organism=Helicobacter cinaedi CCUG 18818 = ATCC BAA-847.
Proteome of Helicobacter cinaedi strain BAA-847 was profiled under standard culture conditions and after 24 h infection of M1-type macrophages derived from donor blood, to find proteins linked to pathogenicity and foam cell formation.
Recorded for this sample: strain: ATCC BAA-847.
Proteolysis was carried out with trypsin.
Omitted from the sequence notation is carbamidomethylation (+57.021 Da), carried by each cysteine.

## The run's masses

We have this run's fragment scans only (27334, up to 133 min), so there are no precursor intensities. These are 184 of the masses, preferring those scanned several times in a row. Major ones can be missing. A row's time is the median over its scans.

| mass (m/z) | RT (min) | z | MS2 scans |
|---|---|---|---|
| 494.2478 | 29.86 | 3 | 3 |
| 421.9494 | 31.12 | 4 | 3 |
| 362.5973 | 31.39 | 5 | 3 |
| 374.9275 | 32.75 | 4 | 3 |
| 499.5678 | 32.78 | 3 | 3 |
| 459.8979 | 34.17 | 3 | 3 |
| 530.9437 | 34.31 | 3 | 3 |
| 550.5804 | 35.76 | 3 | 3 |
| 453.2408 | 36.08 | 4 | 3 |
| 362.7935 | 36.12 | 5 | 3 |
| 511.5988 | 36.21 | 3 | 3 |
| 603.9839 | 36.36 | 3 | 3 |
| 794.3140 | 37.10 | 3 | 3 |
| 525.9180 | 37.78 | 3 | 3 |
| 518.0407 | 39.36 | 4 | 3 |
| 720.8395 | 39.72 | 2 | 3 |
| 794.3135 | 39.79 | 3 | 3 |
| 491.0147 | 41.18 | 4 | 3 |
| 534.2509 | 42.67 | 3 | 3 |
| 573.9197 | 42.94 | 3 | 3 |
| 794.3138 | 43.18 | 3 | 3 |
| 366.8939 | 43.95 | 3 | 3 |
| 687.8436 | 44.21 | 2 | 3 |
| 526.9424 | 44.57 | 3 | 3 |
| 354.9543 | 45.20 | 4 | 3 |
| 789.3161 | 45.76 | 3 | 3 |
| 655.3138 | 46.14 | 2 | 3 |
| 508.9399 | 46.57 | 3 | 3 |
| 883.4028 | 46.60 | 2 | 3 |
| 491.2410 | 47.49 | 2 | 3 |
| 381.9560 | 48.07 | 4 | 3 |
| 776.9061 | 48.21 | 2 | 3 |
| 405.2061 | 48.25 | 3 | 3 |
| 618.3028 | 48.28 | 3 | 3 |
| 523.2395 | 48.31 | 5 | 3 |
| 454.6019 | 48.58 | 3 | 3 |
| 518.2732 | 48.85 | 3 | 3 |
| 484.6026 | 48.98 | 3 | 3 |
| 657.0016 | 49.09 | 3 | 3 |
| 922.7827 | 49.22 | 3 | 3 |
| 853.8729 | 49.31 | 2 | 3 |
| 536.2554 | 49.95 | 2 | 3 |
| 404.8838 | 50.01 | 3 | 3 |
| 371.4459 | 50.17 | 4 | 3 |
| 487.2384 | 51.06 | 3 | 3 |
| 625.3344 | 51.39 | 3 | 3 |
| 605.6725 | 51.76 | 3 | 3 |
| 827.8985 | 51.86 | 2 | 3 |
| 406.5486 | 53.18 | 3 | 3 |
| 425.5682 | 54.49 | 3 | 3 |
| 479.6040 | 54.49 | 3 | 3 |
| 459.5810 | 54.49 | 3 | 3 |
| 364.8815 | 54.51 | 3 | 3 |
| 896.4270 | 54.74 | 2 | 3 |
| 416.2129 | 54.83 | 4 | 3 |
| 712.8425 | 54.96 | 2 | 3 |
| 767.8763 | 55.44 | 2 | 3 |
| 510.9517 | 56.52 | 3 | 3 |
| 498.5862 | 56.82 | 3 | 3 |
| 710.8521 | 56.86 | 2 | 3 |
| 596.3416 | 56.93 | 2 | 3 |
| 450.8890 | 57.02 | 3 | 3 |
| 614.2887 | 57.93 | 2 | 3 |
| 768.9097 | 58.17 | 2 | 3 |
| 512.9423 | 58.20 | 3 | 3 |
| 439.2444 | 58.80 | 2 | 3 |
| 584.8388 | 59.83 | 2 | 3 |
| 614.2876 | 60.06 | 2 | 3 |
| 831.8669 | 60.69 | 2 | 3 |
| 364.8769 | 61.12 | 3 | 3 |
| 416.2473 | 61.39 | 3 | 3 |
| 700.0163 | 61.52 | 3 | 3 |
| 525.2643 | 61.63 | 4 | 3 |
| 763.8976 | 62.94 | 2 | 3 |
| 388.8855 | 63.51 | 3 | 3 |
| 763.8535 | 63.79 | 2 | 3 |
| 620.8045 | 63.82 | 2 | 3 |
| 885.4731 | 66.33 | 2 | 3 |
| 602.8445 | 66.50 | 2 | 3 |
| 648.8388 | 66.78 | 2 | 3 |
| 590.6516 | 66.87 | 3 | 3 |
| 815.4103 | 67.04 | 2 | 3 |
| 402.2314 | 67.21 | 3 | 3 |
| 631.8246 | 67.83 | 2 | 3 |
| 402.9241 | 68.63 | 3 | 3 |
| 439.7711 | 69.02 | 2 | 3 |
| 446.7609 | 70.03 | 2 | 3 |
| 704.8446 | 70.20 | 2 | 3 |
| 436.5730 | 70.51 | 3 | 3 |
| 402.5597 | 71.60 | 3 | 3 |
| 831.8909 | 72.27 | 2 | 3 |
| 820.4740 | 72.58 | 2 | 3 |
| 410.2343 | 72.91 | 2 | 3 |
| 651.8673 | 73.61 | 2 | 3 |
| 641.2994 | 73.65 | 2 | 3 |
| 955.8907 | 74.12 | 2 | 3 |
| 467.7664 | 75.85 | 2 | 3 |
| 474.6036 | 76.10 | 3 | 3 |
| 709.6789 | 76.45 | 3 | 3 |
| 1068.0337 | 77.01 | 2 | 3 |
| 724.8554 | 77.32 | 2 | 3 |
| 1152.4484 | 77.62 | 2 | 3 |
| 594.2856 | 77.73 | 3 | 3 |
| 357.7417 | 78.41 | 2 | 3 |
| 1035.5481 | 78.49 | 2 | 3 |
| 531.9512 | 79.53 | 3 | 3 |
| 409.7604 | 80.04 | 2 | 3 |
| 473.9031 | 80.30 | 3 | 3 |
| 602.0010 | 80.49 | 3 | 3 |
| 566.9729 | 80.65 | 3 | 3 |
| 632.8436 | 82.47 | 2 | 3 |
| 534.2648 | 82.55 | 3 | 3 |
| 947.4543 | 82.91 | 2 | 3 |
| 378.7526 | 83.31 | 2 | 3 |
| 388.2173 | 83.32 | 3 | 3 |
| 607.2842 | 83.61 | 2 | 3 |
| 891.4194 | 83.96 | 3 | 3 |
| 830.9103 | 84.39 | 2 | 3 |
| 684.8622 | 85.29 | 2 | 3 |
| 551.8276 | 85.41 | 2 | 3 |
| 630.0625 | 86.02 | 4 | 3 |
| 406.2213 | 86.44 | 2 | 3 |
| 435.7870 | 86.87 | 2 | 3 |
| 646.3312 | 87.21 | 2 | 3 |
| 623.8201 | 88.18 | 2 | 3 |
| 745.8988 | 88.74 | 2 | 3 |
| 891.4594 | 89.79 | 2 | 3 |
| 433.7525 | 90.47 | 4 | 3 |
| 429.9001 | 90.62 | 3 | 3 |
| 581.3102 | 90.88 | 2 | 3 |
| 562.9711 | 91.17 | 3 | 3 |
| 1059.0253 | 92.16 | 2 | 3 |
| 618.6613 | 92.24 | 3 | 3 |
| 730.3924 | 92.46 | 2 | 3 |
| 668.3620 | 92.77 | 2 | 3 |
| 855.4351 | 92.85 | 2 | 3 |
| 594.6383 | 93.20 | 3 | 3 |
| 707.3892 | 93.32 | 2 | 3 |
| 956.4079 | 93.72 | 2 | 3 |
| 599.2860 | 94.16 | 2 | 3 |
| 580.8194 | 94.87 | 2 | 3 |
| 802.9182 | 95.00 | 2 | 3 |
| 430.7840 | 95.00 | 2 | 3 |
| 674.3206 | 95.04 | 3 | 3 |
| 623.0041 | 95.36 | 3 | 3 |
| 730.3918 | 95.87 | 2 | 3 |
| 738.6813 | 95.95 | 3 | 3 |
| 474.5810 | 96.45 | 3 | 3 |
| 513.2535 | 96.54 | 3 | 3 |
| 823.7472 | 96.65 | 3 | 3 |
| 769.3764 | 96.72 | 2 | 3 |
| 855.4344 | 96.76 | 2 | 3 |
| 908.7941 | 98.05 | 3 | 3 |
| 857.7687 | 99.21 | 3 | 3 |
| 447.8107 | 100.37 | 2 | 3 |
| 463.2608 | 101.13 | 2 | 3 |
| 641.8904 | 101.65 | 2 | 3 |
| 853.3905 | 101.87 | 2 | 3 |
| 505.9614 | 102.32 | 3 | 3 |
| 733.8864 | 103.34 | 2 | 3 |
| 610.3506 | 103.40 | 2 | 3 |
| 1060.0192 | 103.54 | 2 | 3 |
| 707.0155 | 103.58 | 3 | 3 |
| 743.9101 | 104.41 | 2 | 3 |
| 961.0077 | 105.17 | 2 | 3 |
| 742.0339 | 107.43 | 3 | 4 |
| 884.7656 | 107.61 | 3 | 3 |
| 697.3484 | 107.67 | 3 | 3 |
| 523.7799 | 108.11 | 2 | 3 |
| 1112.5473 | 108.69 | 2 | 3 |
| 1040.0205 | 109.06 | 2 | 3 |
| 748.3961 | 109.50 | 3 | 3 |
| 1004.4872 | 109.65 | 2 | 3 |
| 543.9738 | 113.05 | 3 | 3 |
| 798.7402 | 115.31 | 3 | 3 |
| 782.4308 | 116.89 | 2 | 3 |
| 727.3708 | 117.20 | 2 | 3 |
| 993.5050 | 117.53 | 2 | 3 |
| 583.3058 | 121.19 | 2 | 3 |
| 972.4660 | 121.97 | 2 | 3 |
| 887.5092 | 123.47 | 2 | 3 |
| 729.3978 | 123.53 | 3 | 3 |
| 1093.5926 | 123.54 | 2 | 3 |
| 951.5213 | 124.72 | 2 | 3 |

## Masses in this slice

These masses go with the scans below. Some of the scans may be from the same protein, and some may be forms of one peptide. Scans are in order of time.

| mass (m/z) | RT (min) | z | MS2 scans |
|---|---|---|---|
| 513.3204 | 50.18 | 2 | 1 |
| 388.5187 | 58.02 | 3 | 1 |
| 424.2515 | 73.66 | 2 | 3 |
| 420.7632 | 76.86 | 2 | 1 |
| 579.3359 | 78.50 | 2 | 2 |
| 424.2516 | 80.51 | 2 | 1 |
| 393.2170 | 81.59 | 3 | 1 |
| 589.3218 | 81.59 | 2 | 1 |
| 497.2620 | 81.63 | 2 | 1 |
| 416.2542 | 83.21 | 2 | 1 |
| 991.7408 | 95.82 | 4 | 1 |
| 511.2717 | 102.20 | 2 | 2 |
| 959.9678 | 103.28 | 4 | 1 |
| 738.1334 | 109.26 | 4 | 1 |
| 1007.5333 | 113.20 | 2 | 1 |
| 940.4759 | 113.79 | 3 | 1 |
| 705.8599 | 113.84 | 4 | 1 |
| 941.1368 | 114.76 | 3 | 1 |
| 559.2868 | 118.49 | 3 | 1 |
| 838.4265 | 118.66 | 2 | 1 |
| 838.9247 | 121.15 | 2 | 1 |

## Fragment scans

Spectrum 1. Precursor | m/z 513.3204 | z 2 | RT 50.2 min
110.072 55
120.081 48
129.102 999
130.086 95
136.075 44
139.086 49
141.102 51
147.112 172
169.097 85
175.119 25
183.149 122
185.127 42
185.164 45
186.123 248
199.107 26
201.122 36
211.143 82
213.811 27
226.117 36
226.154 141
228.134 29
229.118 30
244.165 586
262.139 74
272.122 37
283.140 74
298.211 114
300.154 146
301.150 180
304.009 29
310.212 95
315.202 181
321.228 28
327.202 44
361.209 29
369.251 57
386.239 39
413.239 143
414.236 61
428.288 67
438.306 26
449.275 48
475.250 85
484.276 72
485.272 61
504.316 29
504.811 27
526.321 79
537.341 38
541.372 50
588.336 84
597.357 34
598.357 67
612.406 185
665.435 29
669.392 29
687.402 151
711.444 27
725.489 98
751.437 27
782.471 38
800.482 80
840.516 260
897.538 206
Proposed sequence: GKDIAILAPK (confident)
Ion assignments: y1 +K at 147.112 | y2 +P at 244.165 | y3 +A at 315.202 | y4 +L at 428.288 | y5 +I at 541.372 | y6 +A at 612.406 | y7 +I at 725.489 | y8 +D at 840.516 | b2 +GK at 186.123 | b3 +D at 301.150 | b4 +I at 414.236 | b5 +A at 485.272 | b6 +I at 598.357 | b7 +L at 711.444 | b8 +A at 782.471 | y1-H2O at 129.102 | y1-NH3 at 130.086 | y2-H2O at 226.154 | b2-NH3 at 169.097 | b3-H2O at 283.140 | a4 at 386.239 | precursor-H2O 2+ at 504.316 | precursor-NH3 2+ at 504.811 | int(IA) at 185.127 | int(DI-CO) at 201.122 | int(DI) at 229.118 | int(IAI) at 298.211 | int(DIA) at 300.154 | int(AILA) at 369.251 | int(DIAI) at 413.239

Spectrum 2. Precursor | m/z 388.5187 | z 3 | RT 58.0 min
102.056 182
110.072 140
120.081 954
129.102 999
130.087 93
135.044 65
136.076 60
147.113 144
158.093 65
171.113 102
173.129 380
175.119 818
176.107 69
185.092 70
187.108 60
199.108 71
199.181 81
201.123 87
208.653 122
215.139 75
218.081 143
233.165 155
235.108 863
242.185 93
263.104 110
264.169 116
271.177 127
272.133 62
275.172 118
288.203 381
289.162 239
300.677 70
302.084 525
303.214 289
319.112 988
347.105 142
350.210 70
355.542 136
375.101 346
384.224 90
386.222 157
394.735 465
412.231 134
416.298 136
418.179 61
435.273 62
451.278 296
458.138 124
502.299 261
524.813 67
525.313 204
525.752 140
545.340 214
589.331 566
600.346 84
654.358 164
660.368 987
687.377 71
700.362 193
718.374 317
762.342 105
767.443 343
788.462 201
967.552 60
Proposed sequence: no confident match

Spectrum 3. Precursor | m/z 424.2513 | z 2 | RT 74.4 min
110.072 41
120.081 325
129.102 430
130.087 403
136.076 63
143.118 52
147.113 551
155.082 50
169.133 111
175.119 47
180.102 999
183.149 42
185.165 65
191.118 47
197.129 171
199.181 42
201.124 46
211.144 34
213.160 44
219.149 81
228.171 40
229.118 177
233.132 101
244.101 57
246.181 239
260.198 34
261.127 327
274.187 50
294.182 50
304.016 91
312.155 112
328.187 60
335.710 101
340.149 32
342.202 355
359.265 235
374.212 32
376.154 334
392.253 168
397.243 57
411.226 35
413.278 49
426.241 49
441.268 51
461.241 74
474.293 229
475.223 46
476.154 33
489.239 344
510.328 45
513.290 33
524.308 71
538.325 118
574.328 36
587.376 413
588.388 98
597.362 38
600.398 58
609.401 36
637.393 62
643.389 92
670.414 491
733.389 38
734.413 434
Proposed sequence: IM[Oxidation]IDLVK (confident)
Ion assignments: y1 +K at 147.113 | y2 +V at 246.181 | y3 +L at 359.265 | y4 +D at 474.293 | y5 +I at 587.376 | y6 +M[Oxidation] at 734.413 | b2 +IM[Oxidation] at 261.127 | b3 +I at 374.212 | b4 +D at 489.239 | y1-H2O at 129.102 | y1-NH3 at 130.087 | y2-H2O at 228.171 | y6-CH4SO at 670.414 | b2-CH4SO at 197.129 | b5-CH4SO at 538.325 | b6-CH4SO at 637.393 | a2 at 233.132 | a4 at 461.241 | precursor-CH4SO 2+ at 392.253 | int(DLV) at 328.187 | int(IDL) at 342.202 | int(M[Oxidation]ID) at 376.154 | int(IDLV) at 441.268

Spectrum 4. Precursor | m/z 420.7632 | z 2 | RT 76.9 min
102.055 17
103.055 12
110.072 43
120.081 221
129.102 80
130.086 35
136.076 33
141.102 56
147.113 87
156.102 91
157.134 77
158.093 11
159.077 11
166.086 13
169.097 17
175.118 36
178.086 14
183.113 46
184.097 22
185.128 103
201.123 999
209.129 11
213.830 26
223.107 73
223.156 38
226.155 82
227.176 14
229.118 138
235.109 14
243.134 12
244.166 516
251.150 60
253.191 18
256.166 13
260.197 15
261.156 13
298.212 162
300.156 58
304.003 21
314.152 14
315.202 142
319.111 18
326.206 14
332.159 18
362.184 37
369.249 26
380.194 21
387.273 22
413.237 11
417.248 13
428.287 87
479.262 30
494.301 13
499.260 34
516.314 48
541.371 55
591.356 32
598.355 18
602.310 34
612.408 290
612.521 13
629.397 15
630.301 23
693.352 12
Relative to scan 1, this peptide measures about 185.11 Da lighter. Recurring here: that scan's y1, y2, y3, y4, y5 and y6. Moved by the same mass: scan 1's b4 to 229.118 (b2 here), b5 to 300.156 (b3 here), b6 to 413.237 (b4 here).
Proposed sequence: DIAILAPK (confident)
Ion assignments: y1 +K at 147.113 | y2 +P at 244.166 | y3 +A at 315.202 | y4 +L at 428.287 | y5 +I at 541.371 | y6 +A at 612.408 | b2 +DI at 229.118 | b3 +A at 300.156 | b4 +I at 413.237 | y1-H2O at 129.102 | y1-NH3 at 130.086 | y2-H2O at 226.155 | a2 at 201.123 | int(AP-CO) at 141.102 | int(IA-CO) at 157.134 | int(AP) at 169.097 | int(IA) at 185.128 | int(IL) at 227.176 | int(IAI) at 298.212 | int(AILA) at 369.249

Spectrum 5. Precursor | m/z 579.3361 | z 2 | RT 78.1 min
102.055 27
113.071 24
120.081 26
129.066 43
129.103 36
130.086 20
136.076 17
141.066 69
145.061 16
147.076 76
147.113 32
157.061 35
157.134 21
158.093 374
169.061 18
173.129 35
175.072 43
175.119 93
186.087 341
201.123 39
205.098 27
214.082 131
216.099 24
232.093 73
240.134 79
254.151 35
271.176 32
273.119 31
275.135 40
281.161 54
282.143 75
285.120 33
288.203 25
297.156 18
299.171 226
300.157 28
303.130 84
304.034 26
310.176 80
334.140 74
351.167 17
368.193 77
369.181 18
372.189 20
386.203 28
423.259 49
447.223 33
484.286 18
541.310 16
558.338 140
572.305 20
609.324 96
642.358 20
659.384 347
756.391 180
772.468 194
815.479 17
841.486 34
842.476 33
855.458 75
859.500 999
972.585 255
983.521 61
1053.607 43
Proposed sequence: NAISITGNVLR (confident)
Ion assignments: y1 +R at 175.119 | y2 +L at 288.203 | y5 +GNV at 558.338 | y6 +T at 659.384 | y7 +I at 772.468 | y8 +S at 859.500 | y9 +I at 972.585 | b2 +NA at 186.087 | b3 +I at 299.171 | b4 +S at 386.203 | y4-NH3 at 484.286 | y5-NH3 at 541.310 | y6-NH3 at 642.358 | y8-H2O at 841.486 | y8-NH3 at 842.476 | b2-NH3 at 169.061 | b3-H2O at 281.161 | b3-NH3 at 282.143 | b4-H2O at 368.193 | b4-NH3 at 369.181 | a2 at 158.093 | a3 at 271.176 | int(IS-CO) at 173.129 | int(IS) at 201.123 | int(TGN) at 273.119 | int(TGNV) at 372.189
Looks chimeric with: SSGAVFGELYK (2+, m/z 579.30): y1 at 147.113 | b2 at 175.072 | b3 at 232.093 | b4 at 303.130 | y2 at 310.176 | y3 at 423.259 | y5 at 609.324 | y6 at 756.391 | y7 at 855.458 | y9 at 983.521

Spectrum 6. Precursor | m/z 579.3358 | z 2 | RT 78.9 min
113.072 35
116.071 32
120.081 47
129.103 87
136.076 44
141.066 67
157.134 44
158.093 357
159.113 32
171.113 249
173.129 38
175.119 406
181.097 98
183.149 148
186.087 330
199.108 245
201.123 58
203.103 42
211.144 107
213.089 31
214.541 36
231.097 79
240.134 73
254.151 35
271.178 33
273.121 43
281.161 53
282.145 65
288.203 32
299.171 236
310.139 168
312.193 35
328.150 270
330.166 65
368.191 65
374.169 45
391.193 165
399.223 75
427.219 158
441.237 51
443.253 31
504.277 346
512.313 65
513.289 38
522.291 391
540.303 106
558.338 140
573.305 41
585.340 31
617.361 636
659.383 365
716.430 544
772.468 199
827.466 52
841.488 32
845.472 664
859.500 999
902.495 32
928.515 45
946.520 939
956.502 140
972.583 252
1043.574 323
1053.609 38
Same precursor as scan 5. Recurring here: that scan's b3, y1, y2, y5, y6, y7, y8 and y9.
Proposed sequence: NAISITGNVLR (confident)
Ion assignments: y1 +R at 175.119 | y2 +L at 288.203 | y5 +GNV at 558.338 | y6 +T at 659.383 | y7 +I at 772.468 | y8 +S at 859.500 | y9 +I at 972.583 | b2 +NA at 186.087 | b3 +I at 299.171 | y8-H2O at 841.488 | b3-H2O at 281.161 | b3-NH3 at 282.145 | b4-H2O at 368.191 | a2 at 158.093 | a3 at 271.178 | int(TGN) at 273.121
Looks chimeric with: IPTEVLITDR (2+, m/z 578.83): b2 at 211.144 | b3 at 312.193 | y3 at 391.193 | b4 at 441.237 | y4 at 504.277 | b5 at 540.303 | y5 at 617.361 | y6 at 716.430 | y7 at 845.472 | y8 at 946.520 | y9 at 1043.574

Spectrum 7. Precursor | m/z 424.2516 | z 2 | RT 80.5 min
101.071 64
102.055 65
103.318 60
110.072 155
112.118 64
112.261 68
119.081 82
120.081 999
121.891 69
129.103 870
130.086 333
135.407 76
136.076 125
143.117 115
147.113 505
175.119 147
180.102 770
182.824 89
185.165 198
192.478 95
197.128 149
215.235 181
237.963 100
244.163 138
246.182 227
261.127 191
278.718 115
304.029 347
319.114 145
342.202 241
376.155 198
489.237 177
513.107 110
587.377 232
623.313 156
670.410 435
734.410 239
The same precursor as scan 3, but 6 min later. The peaks in common include scan 3's b2, b4, y1, y2, y5 and y6.
Proposed sequence: IM[Oxidation]IDLVK (confident)
Ion assignments: y1 +K at 147.113 | y2 +V at 246.182 | y5 +IDL at 587.377 | y6 +M[Oxidation] at 734.410 | b2 +IM[Oxidation] at 261.127 | b4 +ID at 489.237 | y1-H2O at 129.103 | y1-NH3 at 130.086 | y6-CH4SO at 670.410 | b2-CH4SO at 197.128 | int(IDL) at 342.202 | int(M[Oxidation]ID) at 376.155

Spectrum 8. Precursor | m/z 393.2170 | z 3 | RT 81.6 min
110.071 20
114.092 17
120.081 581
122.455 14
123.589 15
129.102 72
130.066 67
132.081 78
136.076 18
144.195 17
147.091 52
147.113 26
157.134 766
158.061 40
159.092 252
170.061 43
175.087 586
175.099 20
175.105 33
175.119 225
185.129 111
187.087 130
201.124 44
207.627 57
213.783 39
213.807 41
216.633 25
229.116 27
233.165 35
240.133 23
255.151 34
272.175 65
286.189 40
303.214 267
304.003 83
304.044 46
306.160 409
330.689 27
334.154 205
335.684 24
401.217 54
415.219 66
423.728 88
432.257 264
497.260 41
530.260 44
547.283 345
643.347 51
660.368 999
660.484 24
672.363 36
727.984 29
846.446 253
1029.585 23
Proposed sequence: AIFWLDEKR (confident)
Ion assignments: y1 +R at 175.119 | y2 +K at 303.214 | y3 +E at 432.257 | y3 2+ at 216.633 | y4 +D at 547.283 | y5 +L at 660.368 | y5 2+ at 330.689 | y6 +W at 846.446 | y6 2+ at 423.728 | y7 2+ +F at 497.260 | b2 +AI at 185.129 | y2-NH3 at 286.189 | y3-H2O 2+ at 207.627 | y4-NH3 at 530.260 | y5-NH3 at 643.347 | a2 at 157.134 | int(LD-CO) at 201.124 | int(LD) at 229.116 | int(FW-CO) at 306.160 | int(FW) at 334.154 | imm(F) at 120.081 | imm(W) at 159.092

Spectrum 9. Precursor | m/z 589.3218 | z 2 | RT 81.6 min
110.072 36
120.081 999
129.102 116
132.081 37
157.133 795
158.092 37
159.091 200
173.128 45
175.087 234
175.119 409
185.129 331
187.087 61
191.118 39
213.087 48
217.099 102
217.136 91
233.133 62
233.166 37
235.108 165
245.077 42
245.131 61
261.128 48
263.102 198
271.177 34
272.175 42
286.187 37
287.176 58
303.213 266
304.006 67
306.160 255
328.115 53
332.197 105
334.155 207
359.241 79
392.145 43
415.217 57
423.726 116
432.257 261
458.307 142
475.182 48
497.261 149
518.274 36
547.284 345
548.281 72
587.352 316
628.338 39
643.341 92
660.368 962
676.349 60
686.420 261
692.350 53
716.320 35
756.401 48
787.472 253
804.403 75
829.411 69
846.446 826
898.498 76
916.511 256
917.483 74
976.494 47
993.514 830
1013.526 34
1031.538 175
Same neutral mass as scan 8, in a different charge state and at about the same time. The peaks in common include scan 8's y1, y2, y3, y4, y5, y6, y6 2+ and y7 2+.
Proposed sequence: AIFWLDEKR (confident)
Ion assignments: y1 +R at 175.119 | y2 +K at 303.213 | y3 +E at 432.257 | y4 +D at 547.284 | y5 +L at 660.368 | y6 +W at 846.446 | y6 2+ at 423.726 | y7 +F at 993.514 | y7 2+ at 497.261 | b2 +AI at 185.129 | b3 +F at 332.197 | b4 +W at 518.274 | y1-NH3 at 158.092 | y2-NH3 at 286.187 | y5-NH3 at 643.341 | y6-NH3 2+ at 415.217 | y7-NH3 at 976.494 | a2 at 157.133 | int(DE) at 245.077 | int(FW-CO) at 306.160 | int(FW) at 334.155 | imm(F) at 120.081 | imm(W) at 159.091
Looks chimeric with: FDETVEVALR (2+, m/z 589.81): b2 at 263.102 | y3 at 359.241 | b3 at 392.145 | y4 at 458.307 | y5 at 587.352 | y6 at 686.420 | y7 at 787.472 | y8 at 916.511 | y9 at 1031.538

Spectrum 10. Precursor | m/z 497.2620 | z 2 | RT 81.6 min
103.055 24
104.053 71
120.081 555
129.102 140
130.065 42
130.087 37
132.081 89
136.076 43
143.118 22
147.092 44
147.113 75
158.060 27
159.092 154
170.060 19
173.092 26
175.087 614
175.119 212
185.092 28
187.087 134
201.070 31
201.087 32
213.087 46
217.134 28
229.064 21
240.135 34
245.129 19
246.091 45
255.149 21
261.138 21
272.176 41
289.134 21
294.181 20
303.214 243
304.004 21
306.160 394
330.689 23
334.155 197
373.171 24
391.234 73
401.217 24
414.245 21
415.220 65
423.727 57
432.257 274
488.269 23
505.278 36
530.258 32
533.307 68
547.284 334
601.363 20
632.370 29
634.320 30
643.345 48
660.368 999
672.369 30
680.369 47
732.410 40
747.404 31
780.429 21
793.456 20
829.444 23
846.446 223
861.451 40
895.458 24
Compared with scan 9, this peptide measures about 184.12 Da lighter. The peaks in common include that scan's y1, y2, y3, y4, y5, y6 and y6 2+. Moved by the same mass: scan 9's b4 to 334.155 (b2 here).
Proposed sequence: FWLDEKR (confident)
Ion assignments: y1 +R at 175.119 | y2 +K at 303.214 | y3 +E at 432.257 | y4 +D at 547.284 | y5 +L at 660.368 | y5 2+ at 330.689 | y6 +W at 846.446 | y6 2+ at 423.727 | b2 +FW at 334.155 | y3-H2O at 414.245 | y4-NH3 at 530.258 | y5-NH3 at 643.345 | a2 at 306.160 | int(DEK) at 373.171 | imm(F) at 120.081 | imm(W) at 159.092

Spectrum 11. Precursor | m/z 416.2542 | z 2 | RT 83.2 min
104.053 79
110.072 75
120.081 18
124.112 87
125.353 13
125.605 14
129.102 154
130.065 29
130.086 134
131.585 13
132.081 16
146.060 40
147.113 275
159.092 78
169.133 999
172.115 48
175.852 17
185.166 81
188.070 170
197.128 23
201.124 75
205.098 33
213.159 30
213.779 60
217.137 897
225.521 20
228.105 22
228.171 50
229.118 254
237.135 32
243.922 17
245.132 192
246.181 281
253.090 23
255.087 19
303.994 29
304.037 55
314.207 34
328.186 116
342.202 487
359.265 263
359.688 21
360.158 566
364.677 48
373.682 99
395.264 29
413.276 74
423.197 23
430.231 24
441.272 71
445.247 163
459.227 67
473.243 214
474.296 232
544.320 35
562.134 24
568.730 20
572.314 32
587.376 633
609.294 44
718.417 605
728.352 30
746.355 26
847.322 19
Relative to scan 3, the neutral mass is about 15.99 Da lighter. The peaks in common include scan 3's y1, y2, y3, y4 and y5. Moved by the same mass: that scan's b2 to 245.132, b4 to 473.243, y6 to 718.417.
Proposed sequence: IMIDLVK (confident)
Ion assignments: y1 +K at 147.113 | y2 +V at 246.181 | y3 +L at 359.265 | y4 +D at 474.296 | y5 +I at 587.376 | y6 +M at 718.417 | b2 +IM at 245.132 | b4 +ID at 473.243 | y1-H2O at 129.102 | y1-NH3 at 130.086 | y2-H2O at 228.171 | a2 at 217.137 | a4 at 445.247 | int(LV-CO) at 185.166 | int(ID-CO) at 201.124 | int(LV) at 213.159 | int(ID) at 229.118 | int(DLV) at 328.186 | int(IDL) at 342.202 | int(MID) at 360.158 | int(IDLV) at 441.272 | imm(M) at 104.053

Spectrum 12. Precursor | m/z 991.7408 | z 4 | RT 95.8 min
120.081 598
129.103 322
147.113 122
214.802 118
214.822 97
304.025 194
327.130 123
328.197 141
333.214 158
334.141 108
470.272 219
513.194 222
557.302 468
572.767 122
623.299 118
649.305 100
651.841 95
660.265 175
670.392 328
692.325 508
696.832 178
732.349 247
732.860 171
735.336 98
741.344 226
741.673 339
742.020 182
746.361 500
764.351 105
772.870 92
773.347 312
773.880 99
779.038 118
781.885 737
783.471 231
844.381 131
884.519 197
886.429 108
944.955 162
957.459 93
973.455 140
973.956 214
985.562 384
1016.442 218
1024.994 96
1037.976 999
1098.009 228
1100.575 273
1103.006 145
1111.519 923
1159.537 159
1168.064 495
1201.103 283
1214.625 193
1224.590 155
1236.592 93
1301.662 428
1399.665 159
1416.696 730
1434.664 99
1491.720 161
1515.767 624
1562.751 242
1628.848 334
Proposed sequence: KAQEYGSHDKTFVAPNDGEFIIVDSNDTTLLSHSVK isolated at M+1 (confident)
Ion assignments: y1 +K at 147.113 | y3 +SV at 333.214 | y4 +H at 470.272 | y5 +S at 557.302 | y6 +L at 670.392 | y7 +L at 783.471 | y8 +T at 884.519 | y9 +T at 985.562 | y10 +D at 1100.575 | y11 +N at 1214.625 | y12 +S at 1301.662 | y13 +D at 1416.696 | y14 +V at 1515.767 | y15 +I at 1628.848 | y22 2+ at 1201.103 | y23 2+ +A at 1236.592 | b3 +KAQ at 328.197 | b7 at 764.351 | b9 +HD at 1016.442 | b10 2+ +K at 572.767 | b11 2+ +T at 623.299 | b12 2+ +F at 696.832 | b13 +V at 1491.720 | b13 2+ at 746.361 | b14 +A at 1562.751 | b14 2+ at 781.885 | b17 2+ +PND at 944.955 | b18 2+ +G at 973.455 | b18 3+ at 649.305 | b19 2+ +E at 1037.976 | b19 3+ at 692.325 | b20 2+ +F at 1111.519 | b20 3+ at 741.344 | b21 2+ +I at 1168.064 | b21 3+ at 779.038 | b22 2+ +I at 1224.590 | y1-H2O at 129.103 | y13-NH3 at 1399.665 | b14-H2O 2+ at 772.870 | b20-NH3 2+ at 1103.006 | b21-NH3 2+ at 1159.537 | int(PND) at 327.130 | int(GEF) at 334.141 | int(PNDGE) at 513.194 | int(PNDGEF) at 660.265 | imm(F) at 120.081 | b20 3+ iso1 at 741.673 | b18 2+ iso1 at 973.956

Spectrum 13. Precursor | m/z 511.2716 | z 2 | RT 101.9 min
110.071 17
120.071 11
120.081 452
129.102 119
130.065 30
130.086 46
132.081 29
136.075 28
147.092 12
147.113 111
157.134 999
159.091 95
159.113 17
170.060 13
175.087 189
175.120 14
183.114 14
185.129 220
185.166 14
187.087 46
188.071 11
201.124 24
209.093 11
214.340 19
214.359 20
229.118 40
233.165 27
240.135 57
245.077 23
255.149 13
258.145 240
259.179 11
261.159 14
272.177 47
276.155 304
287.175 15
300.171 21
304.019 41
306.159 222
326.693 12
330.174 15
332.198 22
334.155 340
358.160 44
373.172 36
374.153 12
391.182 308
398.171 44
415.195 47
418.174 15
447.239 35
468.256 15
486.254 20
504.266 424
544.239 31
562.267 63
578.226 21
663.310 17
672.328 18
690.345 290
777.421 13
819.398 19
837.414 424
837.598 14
Against scan 9, the neutral mass is about 156.10 Da lighter. The peaks in common include that scan's b2 and b3. Moved by the same mass: scan 9's y2 to 147.113 (y1 here), y3 to 276.155 (y2 here), y4 to 391.182 (y3 here), y5 to 504.266 (y4 here), y6 to 690.345 (y5 here).
Proposed sequence: AIFWLDEK (confident)
Ion assignments: y1 +K at 147.113 | y2 +E at 276.155 | y3 +D at 391.182 | y4 +L at 504.266 | y5 +W at 690.345 | y6 +F at 837.414 | b2 +AI at 185.129 | b3 +F at 332.198 | y1-H2O at 129.102 | y1-NH3 at 130.086 | y2-H2O at 258.145 | y3-H2O at 373.172 | y3-NH3 at 374.153 | y4-H2O at 486.254 | y6-H2O at 819.398 | a2 at 157.134 | int(LD-CO) at 201.124 | int(LD) at 229.118 | int(IF-CO) at 233.165 | int(DE) at 245.077 | int(IF) at 261.159 | int(WL-CO) at 272.177 | int(WL) at 300.171 | int(FW-CO) at 306.159 | int(FW) at 334.155 | int(LDE) at 358.160 | int(WLD) at 415.195 | int(IFW) at 447.239 | int(WLDE) at 544.239 | int(FWLD) at 562.267 | imm(F) at 120.081 | imm(W) at 159.091

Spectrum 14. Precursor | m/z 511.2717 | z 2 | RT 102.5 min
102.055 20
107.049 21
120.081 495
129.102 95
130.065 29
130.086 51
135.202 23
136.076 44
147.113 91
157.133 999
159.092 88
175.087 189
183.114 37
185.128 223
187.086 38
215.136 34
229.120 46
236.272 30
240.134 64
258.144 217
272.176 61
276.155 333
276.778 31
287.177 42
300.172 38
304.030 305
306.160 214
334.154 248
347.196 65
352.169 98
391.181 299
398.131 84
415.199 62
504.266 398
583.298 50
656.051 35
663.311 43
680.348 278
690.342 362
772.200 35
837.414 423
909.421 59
Same precursor as scan 13. The peaks in common include that scan's b2, y1, y2, y3, y4, y5 and y6.
Proposed sequence: AIFWLDEK (confident)
Ion assignments: y1 +K at 147.113 | y2 +E at 276.155 | y3 +D at 391.181 | y4 +L at 504.266 | y5 +W at 690.342 | y6 +F at 837.414 | b2 +AI at 185.128 | y1-H2O at 129.102 | y1-NH3 at 130.086 | y2-H2O at 258.144 | a2 at 157.133 | int(LD) at 229.120 | int(WL-CO) at 272.176 | int(WL) at 300.172 | int(FW-CO) at 306.160 | int(FW) at 334.154 | int(WLD) at 415.199 | imm(E) at 102.055 | imm(F) at 120.081 | imm(W) at 159.092

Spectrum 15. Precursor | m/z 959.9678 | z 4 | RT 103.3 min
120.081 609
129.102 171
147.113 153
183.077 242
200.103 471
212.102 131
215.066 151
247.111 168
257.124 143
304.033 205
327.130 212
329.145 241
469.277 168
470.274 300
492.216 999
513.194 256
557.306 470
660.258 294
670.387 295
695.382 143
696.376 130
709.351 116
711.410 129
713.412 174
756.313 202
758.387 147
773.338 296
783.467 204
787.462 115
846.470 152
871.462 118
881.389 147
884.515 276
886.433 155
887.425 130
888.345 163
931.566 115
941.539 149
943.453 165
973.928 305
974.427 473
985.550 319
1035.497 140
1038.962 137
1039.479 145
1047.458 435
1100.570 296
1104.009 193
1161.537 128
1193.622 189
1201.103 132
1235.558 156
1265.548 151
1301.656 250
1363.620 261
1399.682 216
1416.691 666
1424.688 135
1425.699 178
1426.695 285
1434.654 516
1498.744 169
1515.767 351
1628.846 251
Proposed sequence: AQEYGSHDKTFVAPNDGEFIIVDSNDTTLLSHSVK isolated at M+2 (confident)
Ion assignments: y1 +K at 147.113 | y4 +HSV at 470.274 | y5 +S at 557.306 | y6 +L at 670.387 | y7 +L at 783.467 | y8 +T at 884.515 | y9 +T at 985.550 | y12 +SND at 1301.656 | y13 +D at 1416.691 | y14 +V at 1515.767 | y14 2+ at 758.387 | y15 +I at 1628.846 | y16 2+ +I at 871.462 | y22 2+ at 1201.103 | b2 +AQ at 200.103 | b3 +E at 329.145 | b4 +Y at 492.216 | b8 at 888.345 | b12 at 1363.620 | b13 +A at 1434.654 | b18 2+ at 973.928 | b19 2+ +F at 1047.458 | b20 2+ +I at 1104.009 | y1-H2O at 129.102 | y13-NH3 at 1399.682 | y14-NH3 at 1498.744 | b2-NH3 at 183.077 | b19-NH3 2+ at 1038.962 | int(PN) at 212.102 | int(PND) at 327.130 | int(PNDGE) at 513.194 | int(PNDGEF) at 660.258 | imm(F) at 120.081 | b18 2+ iso1 at 974.427

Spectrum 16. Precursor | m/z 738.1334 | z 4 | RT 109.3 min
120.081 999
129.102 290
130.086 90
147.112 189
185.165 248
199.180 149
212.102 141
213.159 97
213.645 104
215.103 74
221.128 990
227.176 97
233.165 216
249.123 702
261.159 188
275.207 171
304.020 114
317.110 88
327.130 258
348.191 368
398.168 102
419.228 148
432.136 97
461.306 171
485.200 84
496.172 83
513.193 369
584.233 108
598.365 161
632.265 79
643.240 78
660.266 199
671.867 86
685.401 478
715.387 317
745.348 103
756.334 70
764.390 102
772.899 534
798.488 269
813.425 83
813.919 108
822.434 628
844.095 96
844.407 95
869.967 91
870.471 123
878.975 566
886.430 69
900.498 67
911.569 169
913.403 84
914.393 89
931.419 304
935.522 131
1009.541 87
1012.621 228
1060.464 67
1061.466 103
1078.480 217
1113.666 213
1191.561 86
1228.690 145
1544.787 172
Proposed sequence: TFVAPNDGEFIIVDSNDTTLLSHSVKK isolated at M+2 (confident)
Ion assignments: y1 +K at 147.112 | y2 +K at 275.207 | y4 +SV at 461.306 | y5 +H at 598.365 | y6 +S at 685.401 | y7 +L at 798.488 | y8 +L at 911.569 | y9 +T at 1012.621 | y10 +T at 1113.666 | y11 +D at 1228.690 | y12 2+ +N at 671.867 | y13 2+ +S at 715.387 | y14 +D at 1544.787 | y14 2+ at 772.899 | y15 2+ +V at 822.434 | y16 2+ +I at 878.975 | y17 2+ +I at 935.522 | b2 +TF at 249.123 | b3 +V at 348.191 | b4 +A at 419.228 | b7 +PND at 745.348 | b9 +GE at 931.419 | b10 +F at 1078.480 | b11 +I at 1191.561 | y1-H2O at 129.102 | y1-NH3 at 130.086 | y14-NH3 2+ at 764.390 | y15-H2O 2+ at 813.425 | y15-NH3 2+ at 813.919 | y16-H2O 2+ at 869.967 | y16-NH3 2+ at 870.471 | b9-H2O at 913.403 | b9-NH3 at 914.393 | b10-H2O at 1060.464 | b10-NH3 at 1061.466 | a2 at 221.128 | int(IV-CO) at 185.165 | int(II-CO) at 199.180 | int(PN) at 212.102 | int(IV) at 213.159 | int(VD) at 215.103 | int(II) at 227.176 | int(FI-CO) at 233.165 | int(FI) at 261.159 | int(DSN) at 317.110 | int(PND) at 327.130 | int(APND) at 398.168 | int(DSND) at 432.136 | int(PNDGE) at 513.193 | int(PNDGEF) at 660.266 | imm(F) at 120.081

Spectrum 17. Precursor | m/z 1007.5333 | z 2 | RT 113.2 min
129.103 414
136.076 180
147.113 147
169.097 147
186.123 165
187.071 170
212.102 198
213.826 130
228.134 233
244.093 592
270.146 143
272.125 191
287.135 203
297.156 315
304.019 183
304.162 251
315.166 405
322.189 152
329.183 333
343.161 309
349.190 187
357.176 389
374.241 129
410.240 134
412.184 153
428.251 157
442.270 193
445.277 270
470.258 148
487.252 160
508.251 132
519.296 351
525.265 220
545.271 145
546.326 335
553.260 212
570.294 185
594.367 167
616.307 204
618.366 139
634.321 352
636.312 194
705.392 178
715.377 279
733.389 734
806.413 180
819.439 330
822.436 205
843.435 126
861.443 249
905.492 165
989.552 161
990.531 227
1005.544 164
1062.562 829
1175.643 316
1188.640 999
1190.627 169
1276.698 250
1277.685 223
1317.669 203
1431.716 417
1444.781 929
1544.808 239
Proposed sequence: AN[Deamidated]GVLNPATLGSVSNVGLMAK (probable)
Ion assignments: y1 +K at 147.113 | y3 +MA at 349.190 | y5 +GL at 519.296 | y6 +V at 618.366 | y8 +SN at 819.439 | y10 +SV at 1005.544 | y11 +G at 1062.562 | y12 +L at 1175.643 | y13 +T at 1276.698 | y15 +PA at 1444.781 | b2 +AN[Deamidated] at 187.071 | b3 +G at 244.093 | b4 +V at 343.161 | b6 +LN at 570.294 | y1-H2O at 129.103 | y7-NH3 at 715.377 | y19-H2O 2+ at 905.492 | b6-NH3 at 553.260 | a4 at 315.166 | int(PAT) at 270.146 | int(N[Deamidated]GV) at 272.125

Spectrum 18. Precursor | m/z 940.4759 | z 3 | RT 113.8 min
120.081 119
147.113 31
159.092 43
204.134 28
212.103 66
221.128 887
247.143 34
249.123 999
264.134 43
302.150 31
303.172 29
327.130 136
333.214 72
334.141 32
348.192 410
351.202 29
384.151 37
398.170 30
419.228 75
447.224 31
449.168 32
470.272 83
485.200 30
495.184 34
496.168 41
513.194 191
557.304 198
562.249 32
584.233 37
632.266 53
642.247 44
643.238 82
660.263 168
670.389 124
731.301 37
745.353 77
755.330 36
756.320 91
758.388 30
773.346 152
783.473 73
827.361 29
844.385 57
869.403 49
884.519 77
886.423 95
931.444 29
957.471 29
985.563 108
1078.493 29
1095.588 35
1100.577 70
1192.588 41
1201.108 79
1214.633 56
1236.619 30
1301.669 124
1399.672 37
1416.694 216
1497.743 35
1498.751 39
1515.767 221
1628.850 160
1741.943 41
Proposed sequence: TFVAPNDGEFIIVDSNDTTLLSHSVK (confident)
Ion assignments: y1 +K at 147.113 | y3 +SV at 333.214 | y4 +H at 470.272 | y5 +S at 557.304 | y6 +L at 670.389 | y7 +L at 783.473 | y8 +T at 884.519 | y9 +T at 985.563 | y11 +ND at 1214.633 | y12 +S at 1301.669 | y13 +D at 1416.694 | y14 +V at 1515.767 | y14 2+ at 758.388 | y15 +I at 1628.850 | y16 +I at 1741.943 | y22 2+ at 1201.108 | y23 2+ +A at 1236.619 | b2 +TF at 249.123 | b3 +V at 348.192 | b4 +A at 419.228 | b7 +PND at 745.353 | b10 +GEF at 1078.493 | y13-NH3 at 1399.672 | y14-H2O at 1497.743 | y14-NH3 at 1498.751 | y22-NH3 2+ at 1192.588 | a2 at 221.128 | int(PN) at 212.103 | int(FV) at 247.143 | int(PND) at 327.130 | int(GEF) at 334.141 | int(PNDG) at 384.151 | int(APND) at 398.170 | int(GEFI) at 447.224 | int(DGEF) at 449.168 | int(PNDGE) at 513.194 | int(PNDGEF) at 660.263 | imm(F) at 120.081

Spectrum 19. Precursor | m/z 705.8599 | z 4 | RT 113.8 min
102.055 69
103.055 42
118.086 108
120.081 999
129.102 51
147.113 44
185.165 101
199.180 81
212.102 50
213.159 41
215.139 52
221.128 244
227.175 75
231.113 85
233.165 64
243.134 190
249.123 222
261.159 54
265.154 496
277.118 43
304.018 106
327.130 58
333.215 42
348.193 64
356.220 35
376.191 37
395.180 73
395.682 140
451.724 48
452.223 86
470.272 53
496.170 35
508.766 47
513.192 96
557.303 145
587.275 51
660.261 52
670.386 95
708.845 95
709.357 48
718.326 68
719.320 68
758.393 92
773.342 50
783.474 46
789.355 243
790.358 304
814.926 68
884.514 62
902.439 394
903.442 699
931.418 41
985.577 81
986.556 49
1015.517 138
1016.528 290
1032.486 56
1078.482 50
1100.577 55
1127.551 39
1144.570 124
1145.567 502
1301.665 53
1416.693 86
Proposed sequence: TFVAPNDGEFIIVDSNDTTLLSHSVK isolated at M+1 (confident)
Ion assignments: y1 +K at 147.113 | y3 +SV at 333.215 | y4 +H at 470.272 | y5 +S at 557.303 | y6 +L at 670.386 | y7 +L at 783.474 | y8 +T at 884.514 | y9 +T at 985.577 | y10 +D at 1100.577 | y12 +SN at 1301.665 | y13 +D at 1416.693 | y13 2+ at 708.845 | y14 2+ +V at 758.393 | y15 2+ +I at 814.926 | b2 +TF at 249.123 | b3 +V at 348.193 | b9 at 931.418 | b10 +F at 1078.482 | y1-H2O at 129.102 | b2-H2O at 231.113 | a2 at 221.128 | int(PND) at 327.130 | int(PNDGE) at 513.192 | int(PNDGEF) at 660.261 | imm(E) at 102.055 | imm(F) at 120.081

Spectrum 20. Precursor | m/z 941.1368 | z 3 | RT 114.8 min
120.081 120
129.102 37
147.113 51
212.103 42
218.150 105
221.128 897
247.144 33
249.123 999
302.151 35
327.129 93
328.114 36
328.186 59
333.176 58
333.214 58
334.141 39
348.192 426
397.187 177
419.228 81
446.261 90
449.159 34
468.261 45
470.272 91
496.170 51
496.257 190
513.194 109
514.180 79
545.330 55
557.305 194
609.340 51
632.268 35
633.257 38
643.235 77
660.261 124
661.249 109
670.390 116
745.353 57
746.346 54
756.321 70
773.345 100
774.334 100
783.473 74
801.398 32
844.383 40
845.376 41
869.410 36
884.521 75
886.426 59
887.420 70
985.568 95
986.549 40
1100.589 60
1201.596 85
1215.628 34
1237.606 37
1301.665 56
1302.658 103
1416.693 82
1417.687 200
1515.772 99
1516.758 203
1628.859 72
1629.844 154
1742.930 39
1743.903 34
Proposed sequence: TFVAPNDGEFIIVDSN[Deamidated]DTTLLSHSVK isolated at M+1 (probable)
Ion assignments: y1 +K at 147.113 | y3 +SV at 333.214 | y4 +H at 470.272 | y5 +S at 557.305 | y6 +L at 670.390 | y7 +L at 783.473 | y8 +T at 884.521 | y9 +T at 985.568 | y10 +D at 1100.589 | y11 +N[Deamidated] at 1215.628 | y12 +S at 1302.658 | y13 +D at 1417.687 | y14 +V at 1516.758 | y15 +I at 1629.844 | y16 +I at 1742.930 | y22 2+ at 1201.596 | b2 +TF at 249.123 | b3 +V at 348.192 | b4 +A at 419.228 | b7 +PND at 745.353 | y1-H2O at 129.102 | a2 at 221.128 | int(PN) at 212.103 | int(FV) at 247.144 | int(PND) at 327.129 | int(IVD) at 328.186 | int(GEF) at 334.141 | int(PNDGE) at 513.194 | int(PNDGEF) at 660.261 | imm(F) at 120.081

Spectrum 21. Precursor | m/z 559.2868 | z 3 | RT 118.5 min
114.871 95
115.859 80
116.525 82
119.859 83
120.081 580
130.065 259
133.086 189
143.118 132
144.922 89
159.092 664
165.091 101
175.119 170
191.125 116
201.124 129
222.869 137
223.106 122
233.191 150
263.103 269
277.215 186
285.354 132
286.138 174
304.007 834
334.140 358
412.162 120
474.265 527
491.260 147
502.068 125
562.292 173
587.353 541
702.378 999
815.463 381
Proposed sequence: FDAVQNWIDLGIER (confident)
Ion assignments: y1 +R at 175.119 | y4 +GIE at 474.265 | y5 +L at 587.353 | y6 +D at 702.378 | y7 +I at 815.463 | b2 +FD at 263.103 | b3 +A at 334.140 | int(DAV) at 286.138 | imm(F) at 120.081 | imm(W) at 159.092

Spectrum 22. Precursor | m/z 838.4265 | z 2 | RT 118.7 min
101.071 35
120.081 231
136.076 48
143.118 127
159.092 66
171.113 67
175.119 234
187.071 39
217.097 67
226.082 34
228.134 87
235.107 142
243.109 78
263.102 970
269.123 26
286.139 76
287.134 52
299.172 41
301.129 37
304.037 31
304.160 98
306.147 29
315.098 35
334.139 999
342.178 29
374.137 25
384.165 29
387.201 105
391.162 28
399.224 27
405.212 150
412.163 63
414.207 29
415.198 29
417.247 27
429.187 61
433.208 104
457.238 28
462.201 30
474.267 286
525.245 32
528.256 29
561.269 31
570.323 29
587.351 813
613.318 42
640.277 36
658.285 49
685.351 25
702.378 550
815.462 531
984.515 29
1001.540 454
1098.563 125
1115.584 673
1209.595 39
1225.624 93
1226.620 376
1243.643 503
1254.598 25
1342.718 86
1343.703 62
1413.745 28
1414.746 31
Same neutral mass as scan 21, in a different charge state and at about the same time. The peaks in common include scan 21's b2, b3, y1, y4, y5, y6 and y7.
Proposed sequence: FDAVQNWIDLGIER (confident)
Ion assignments: y1 +R at 175.119 | y2 +E at 304.160 | y3 +I at 417.247 | y4 +G at 474.267 | y5 +L at 587.351 | y6 +D at 702.378 | y7 +I at 815.462 | y8 +W at 1001.540 | y9 +N at 1115.584 | y10 +Q at 1243.643 | y11 +V at 1342.718 | y12 +A at 1413.745 | b2 +FD at 263.102 | b3 +A at 334.139 | b4 +V at 433.208 | b5 +Q at 561.269 | y2-NH3 at 287.134 | y4-NH3 at 457.238 | y5-NH3 at 570.323 | y6-NH3 at 685.351 | y8-NH3 at 984.515 | y9-NH3 at 1098.563 | y10-H2O at 1225.624 | y10-NH3 at 1226.620 | y10-H2O 2+ at 613.318 | b4-H2O at 415.198 | b6-NH3 at 658.285 | a2 at 235.107 | a3 at 306.147 | a4 at 405.212 | int(AV-CO) at 143.118 | int(AV) at 171.113 | int(DA) at 187.071 | int(VQ) at 228.134 | int(QN) at 243.109 | int(DAV) at 286.139 | int(AVQ) at 299.172 | int(NW) at 301.129 | int(VQN) at 342.178 | int(IDLG) at 399.224 | int(QNW) at 429.187 | int(VQNW) at 528.256 | imm(Q) at 101.071 | imm(F) at 120.081 | imm(W) at 159.092 | y12 iso1 at 1414.746

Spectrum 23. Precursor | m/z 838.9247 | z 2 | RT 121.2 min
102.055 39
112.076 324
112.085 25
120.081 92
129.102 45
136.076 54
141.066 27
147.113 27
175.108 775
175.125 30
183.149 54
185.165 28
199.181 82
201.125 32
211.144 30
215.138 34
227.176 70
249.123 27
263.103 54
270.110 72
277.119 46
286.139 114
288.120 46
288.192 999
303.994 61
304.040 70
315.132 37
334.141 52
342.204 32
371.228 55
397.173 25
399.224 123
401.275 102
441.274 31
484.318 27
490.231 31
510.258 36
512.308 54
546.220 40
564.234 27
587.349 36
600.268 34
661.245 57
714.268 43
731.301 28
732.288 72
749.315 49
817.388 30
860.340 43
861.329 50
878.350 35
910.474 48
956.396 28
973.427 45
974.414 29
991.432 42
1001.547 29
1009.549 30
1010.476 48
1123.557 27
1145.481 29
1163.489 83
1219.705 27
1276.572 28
Proposed sequence: unassigned

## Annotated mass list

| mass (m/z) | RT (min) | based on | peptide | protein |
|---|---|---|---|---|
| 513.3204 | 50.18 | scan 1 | GKDIAILAPK | Isocitrate dehydrogenase [NADP] (A0AAI8MQD2) |
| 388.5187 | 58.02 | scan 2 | unknown | - |
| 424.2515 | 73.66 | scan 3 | IM[Oxidation]IDLVK | Isocitrate dehydrogenase [NADP] (A0AAI8MQD2) |
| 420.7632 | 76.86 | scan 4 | DIAILAPK | Isocitrate dehydrogenase [NADP] (A0AAI8MQD2) |
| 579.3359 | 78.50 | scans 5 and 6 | NAISITGNVLR | Isocitrate dehydrogenase [NADP] (A0AAI8MQD2) |
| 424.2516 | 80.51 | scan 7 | IM[Oxidation]IDLVK | Isocitrate dehydrogenase [NADP] (A0AAI8MQD2) |
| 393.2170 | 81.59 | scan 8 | AIFWLDEKR | Isocitrate dehydrogenase [NADP] (A0AAI8MQD2) |
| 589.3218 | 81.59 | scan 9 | AIFWLDEKR | Isocitrate dehydrogenase [NADP] (A0AAI8MQD2) |
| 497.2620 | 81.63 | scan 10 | FWLDEKR | Isocitrate dehydrogenase [NADP] (A0AAI8MQD2) |
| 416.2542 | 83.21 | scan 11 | IMIDLVK | Isocitrate dehydrogenase [NADP] (A0AAI8MQD2) |
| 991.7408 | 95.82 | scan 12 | KAQEYGSHDKTFVAPNDGEFIIVDSNDTTLLSHSVK isolated at M+1 | Isocitrate dehydrogenase [NADP] (A0AAI8MQD2) |
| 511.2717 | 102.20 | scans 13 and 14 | AIFWLDEK | Isocitrate dehydrogenase [NADP] (A0AAI8MQD2) |
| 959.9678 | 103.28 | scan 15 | AQEYGSHDKTFVAPNDGEFIIVDSNDTTLLSHSVK isolated at M+2 | Isocitrate dehydrogenase [NADP] (A0AAI8MQD2) |
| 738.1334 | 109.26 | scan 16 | TFVAPNDGEFIIVDSNDTTLLSHSVKK isolated at M+2 | Isocitrate dehydrogenase [NADP] (A0AAI8MQD2) |
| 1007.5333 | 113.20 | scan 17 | AN[Deamidated]GVLNPATLGSVSNVGLMAK | Isocitrate dehydrogenase [NADP] (A0AAI8MQD2) |
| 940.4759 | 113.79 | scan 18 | TFVAPNDGEFIIVDSNDTTLLSHSVK | Isocitrate dehydrogenase [NADP] (A0AAI8MQD2) |
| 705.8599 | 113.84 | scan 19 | TFVAPNDGEFIIVDSNDTTLLSHSVK isolated at M+1 | Isocitrate dehydrogenase [NADP] (A0AAI8MQD2) |
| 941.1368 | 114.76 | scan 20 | TFVAPNDGEFIIVDSN[Deamidated]DTTLLSHSVK isolated at M+1 | Isocitrate dehydrogenase [NADP] (A0AAI8MQD2) |
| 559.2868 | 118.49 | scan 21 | FDAVQNWIDLGIER | Isocitrate dehydrogenase [NADP] (A0AAI8MQD2) |
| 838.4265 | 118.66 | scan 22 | FDAVQNWIDLGIER | Isocitrate dehydrogenase [NADP] (A0AAI8MQD2) |
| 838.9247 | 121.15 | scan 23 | unknown | - |

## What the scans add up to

- Scans 1, 3, 4, 5, 6, 7, 8, 9, 10, 11, 12, 13, 14, 15, 16, 17, 18, 19, 20, 21 and 22: 13 peptides of Isocitrate dehydrogenase [NADP] (HCBAA847_2314, A0AAI8MQD2). These scans cover residues 389-446, 457-470, 478-486, 491-497, 504-513 and 528-538 of its 734 residues.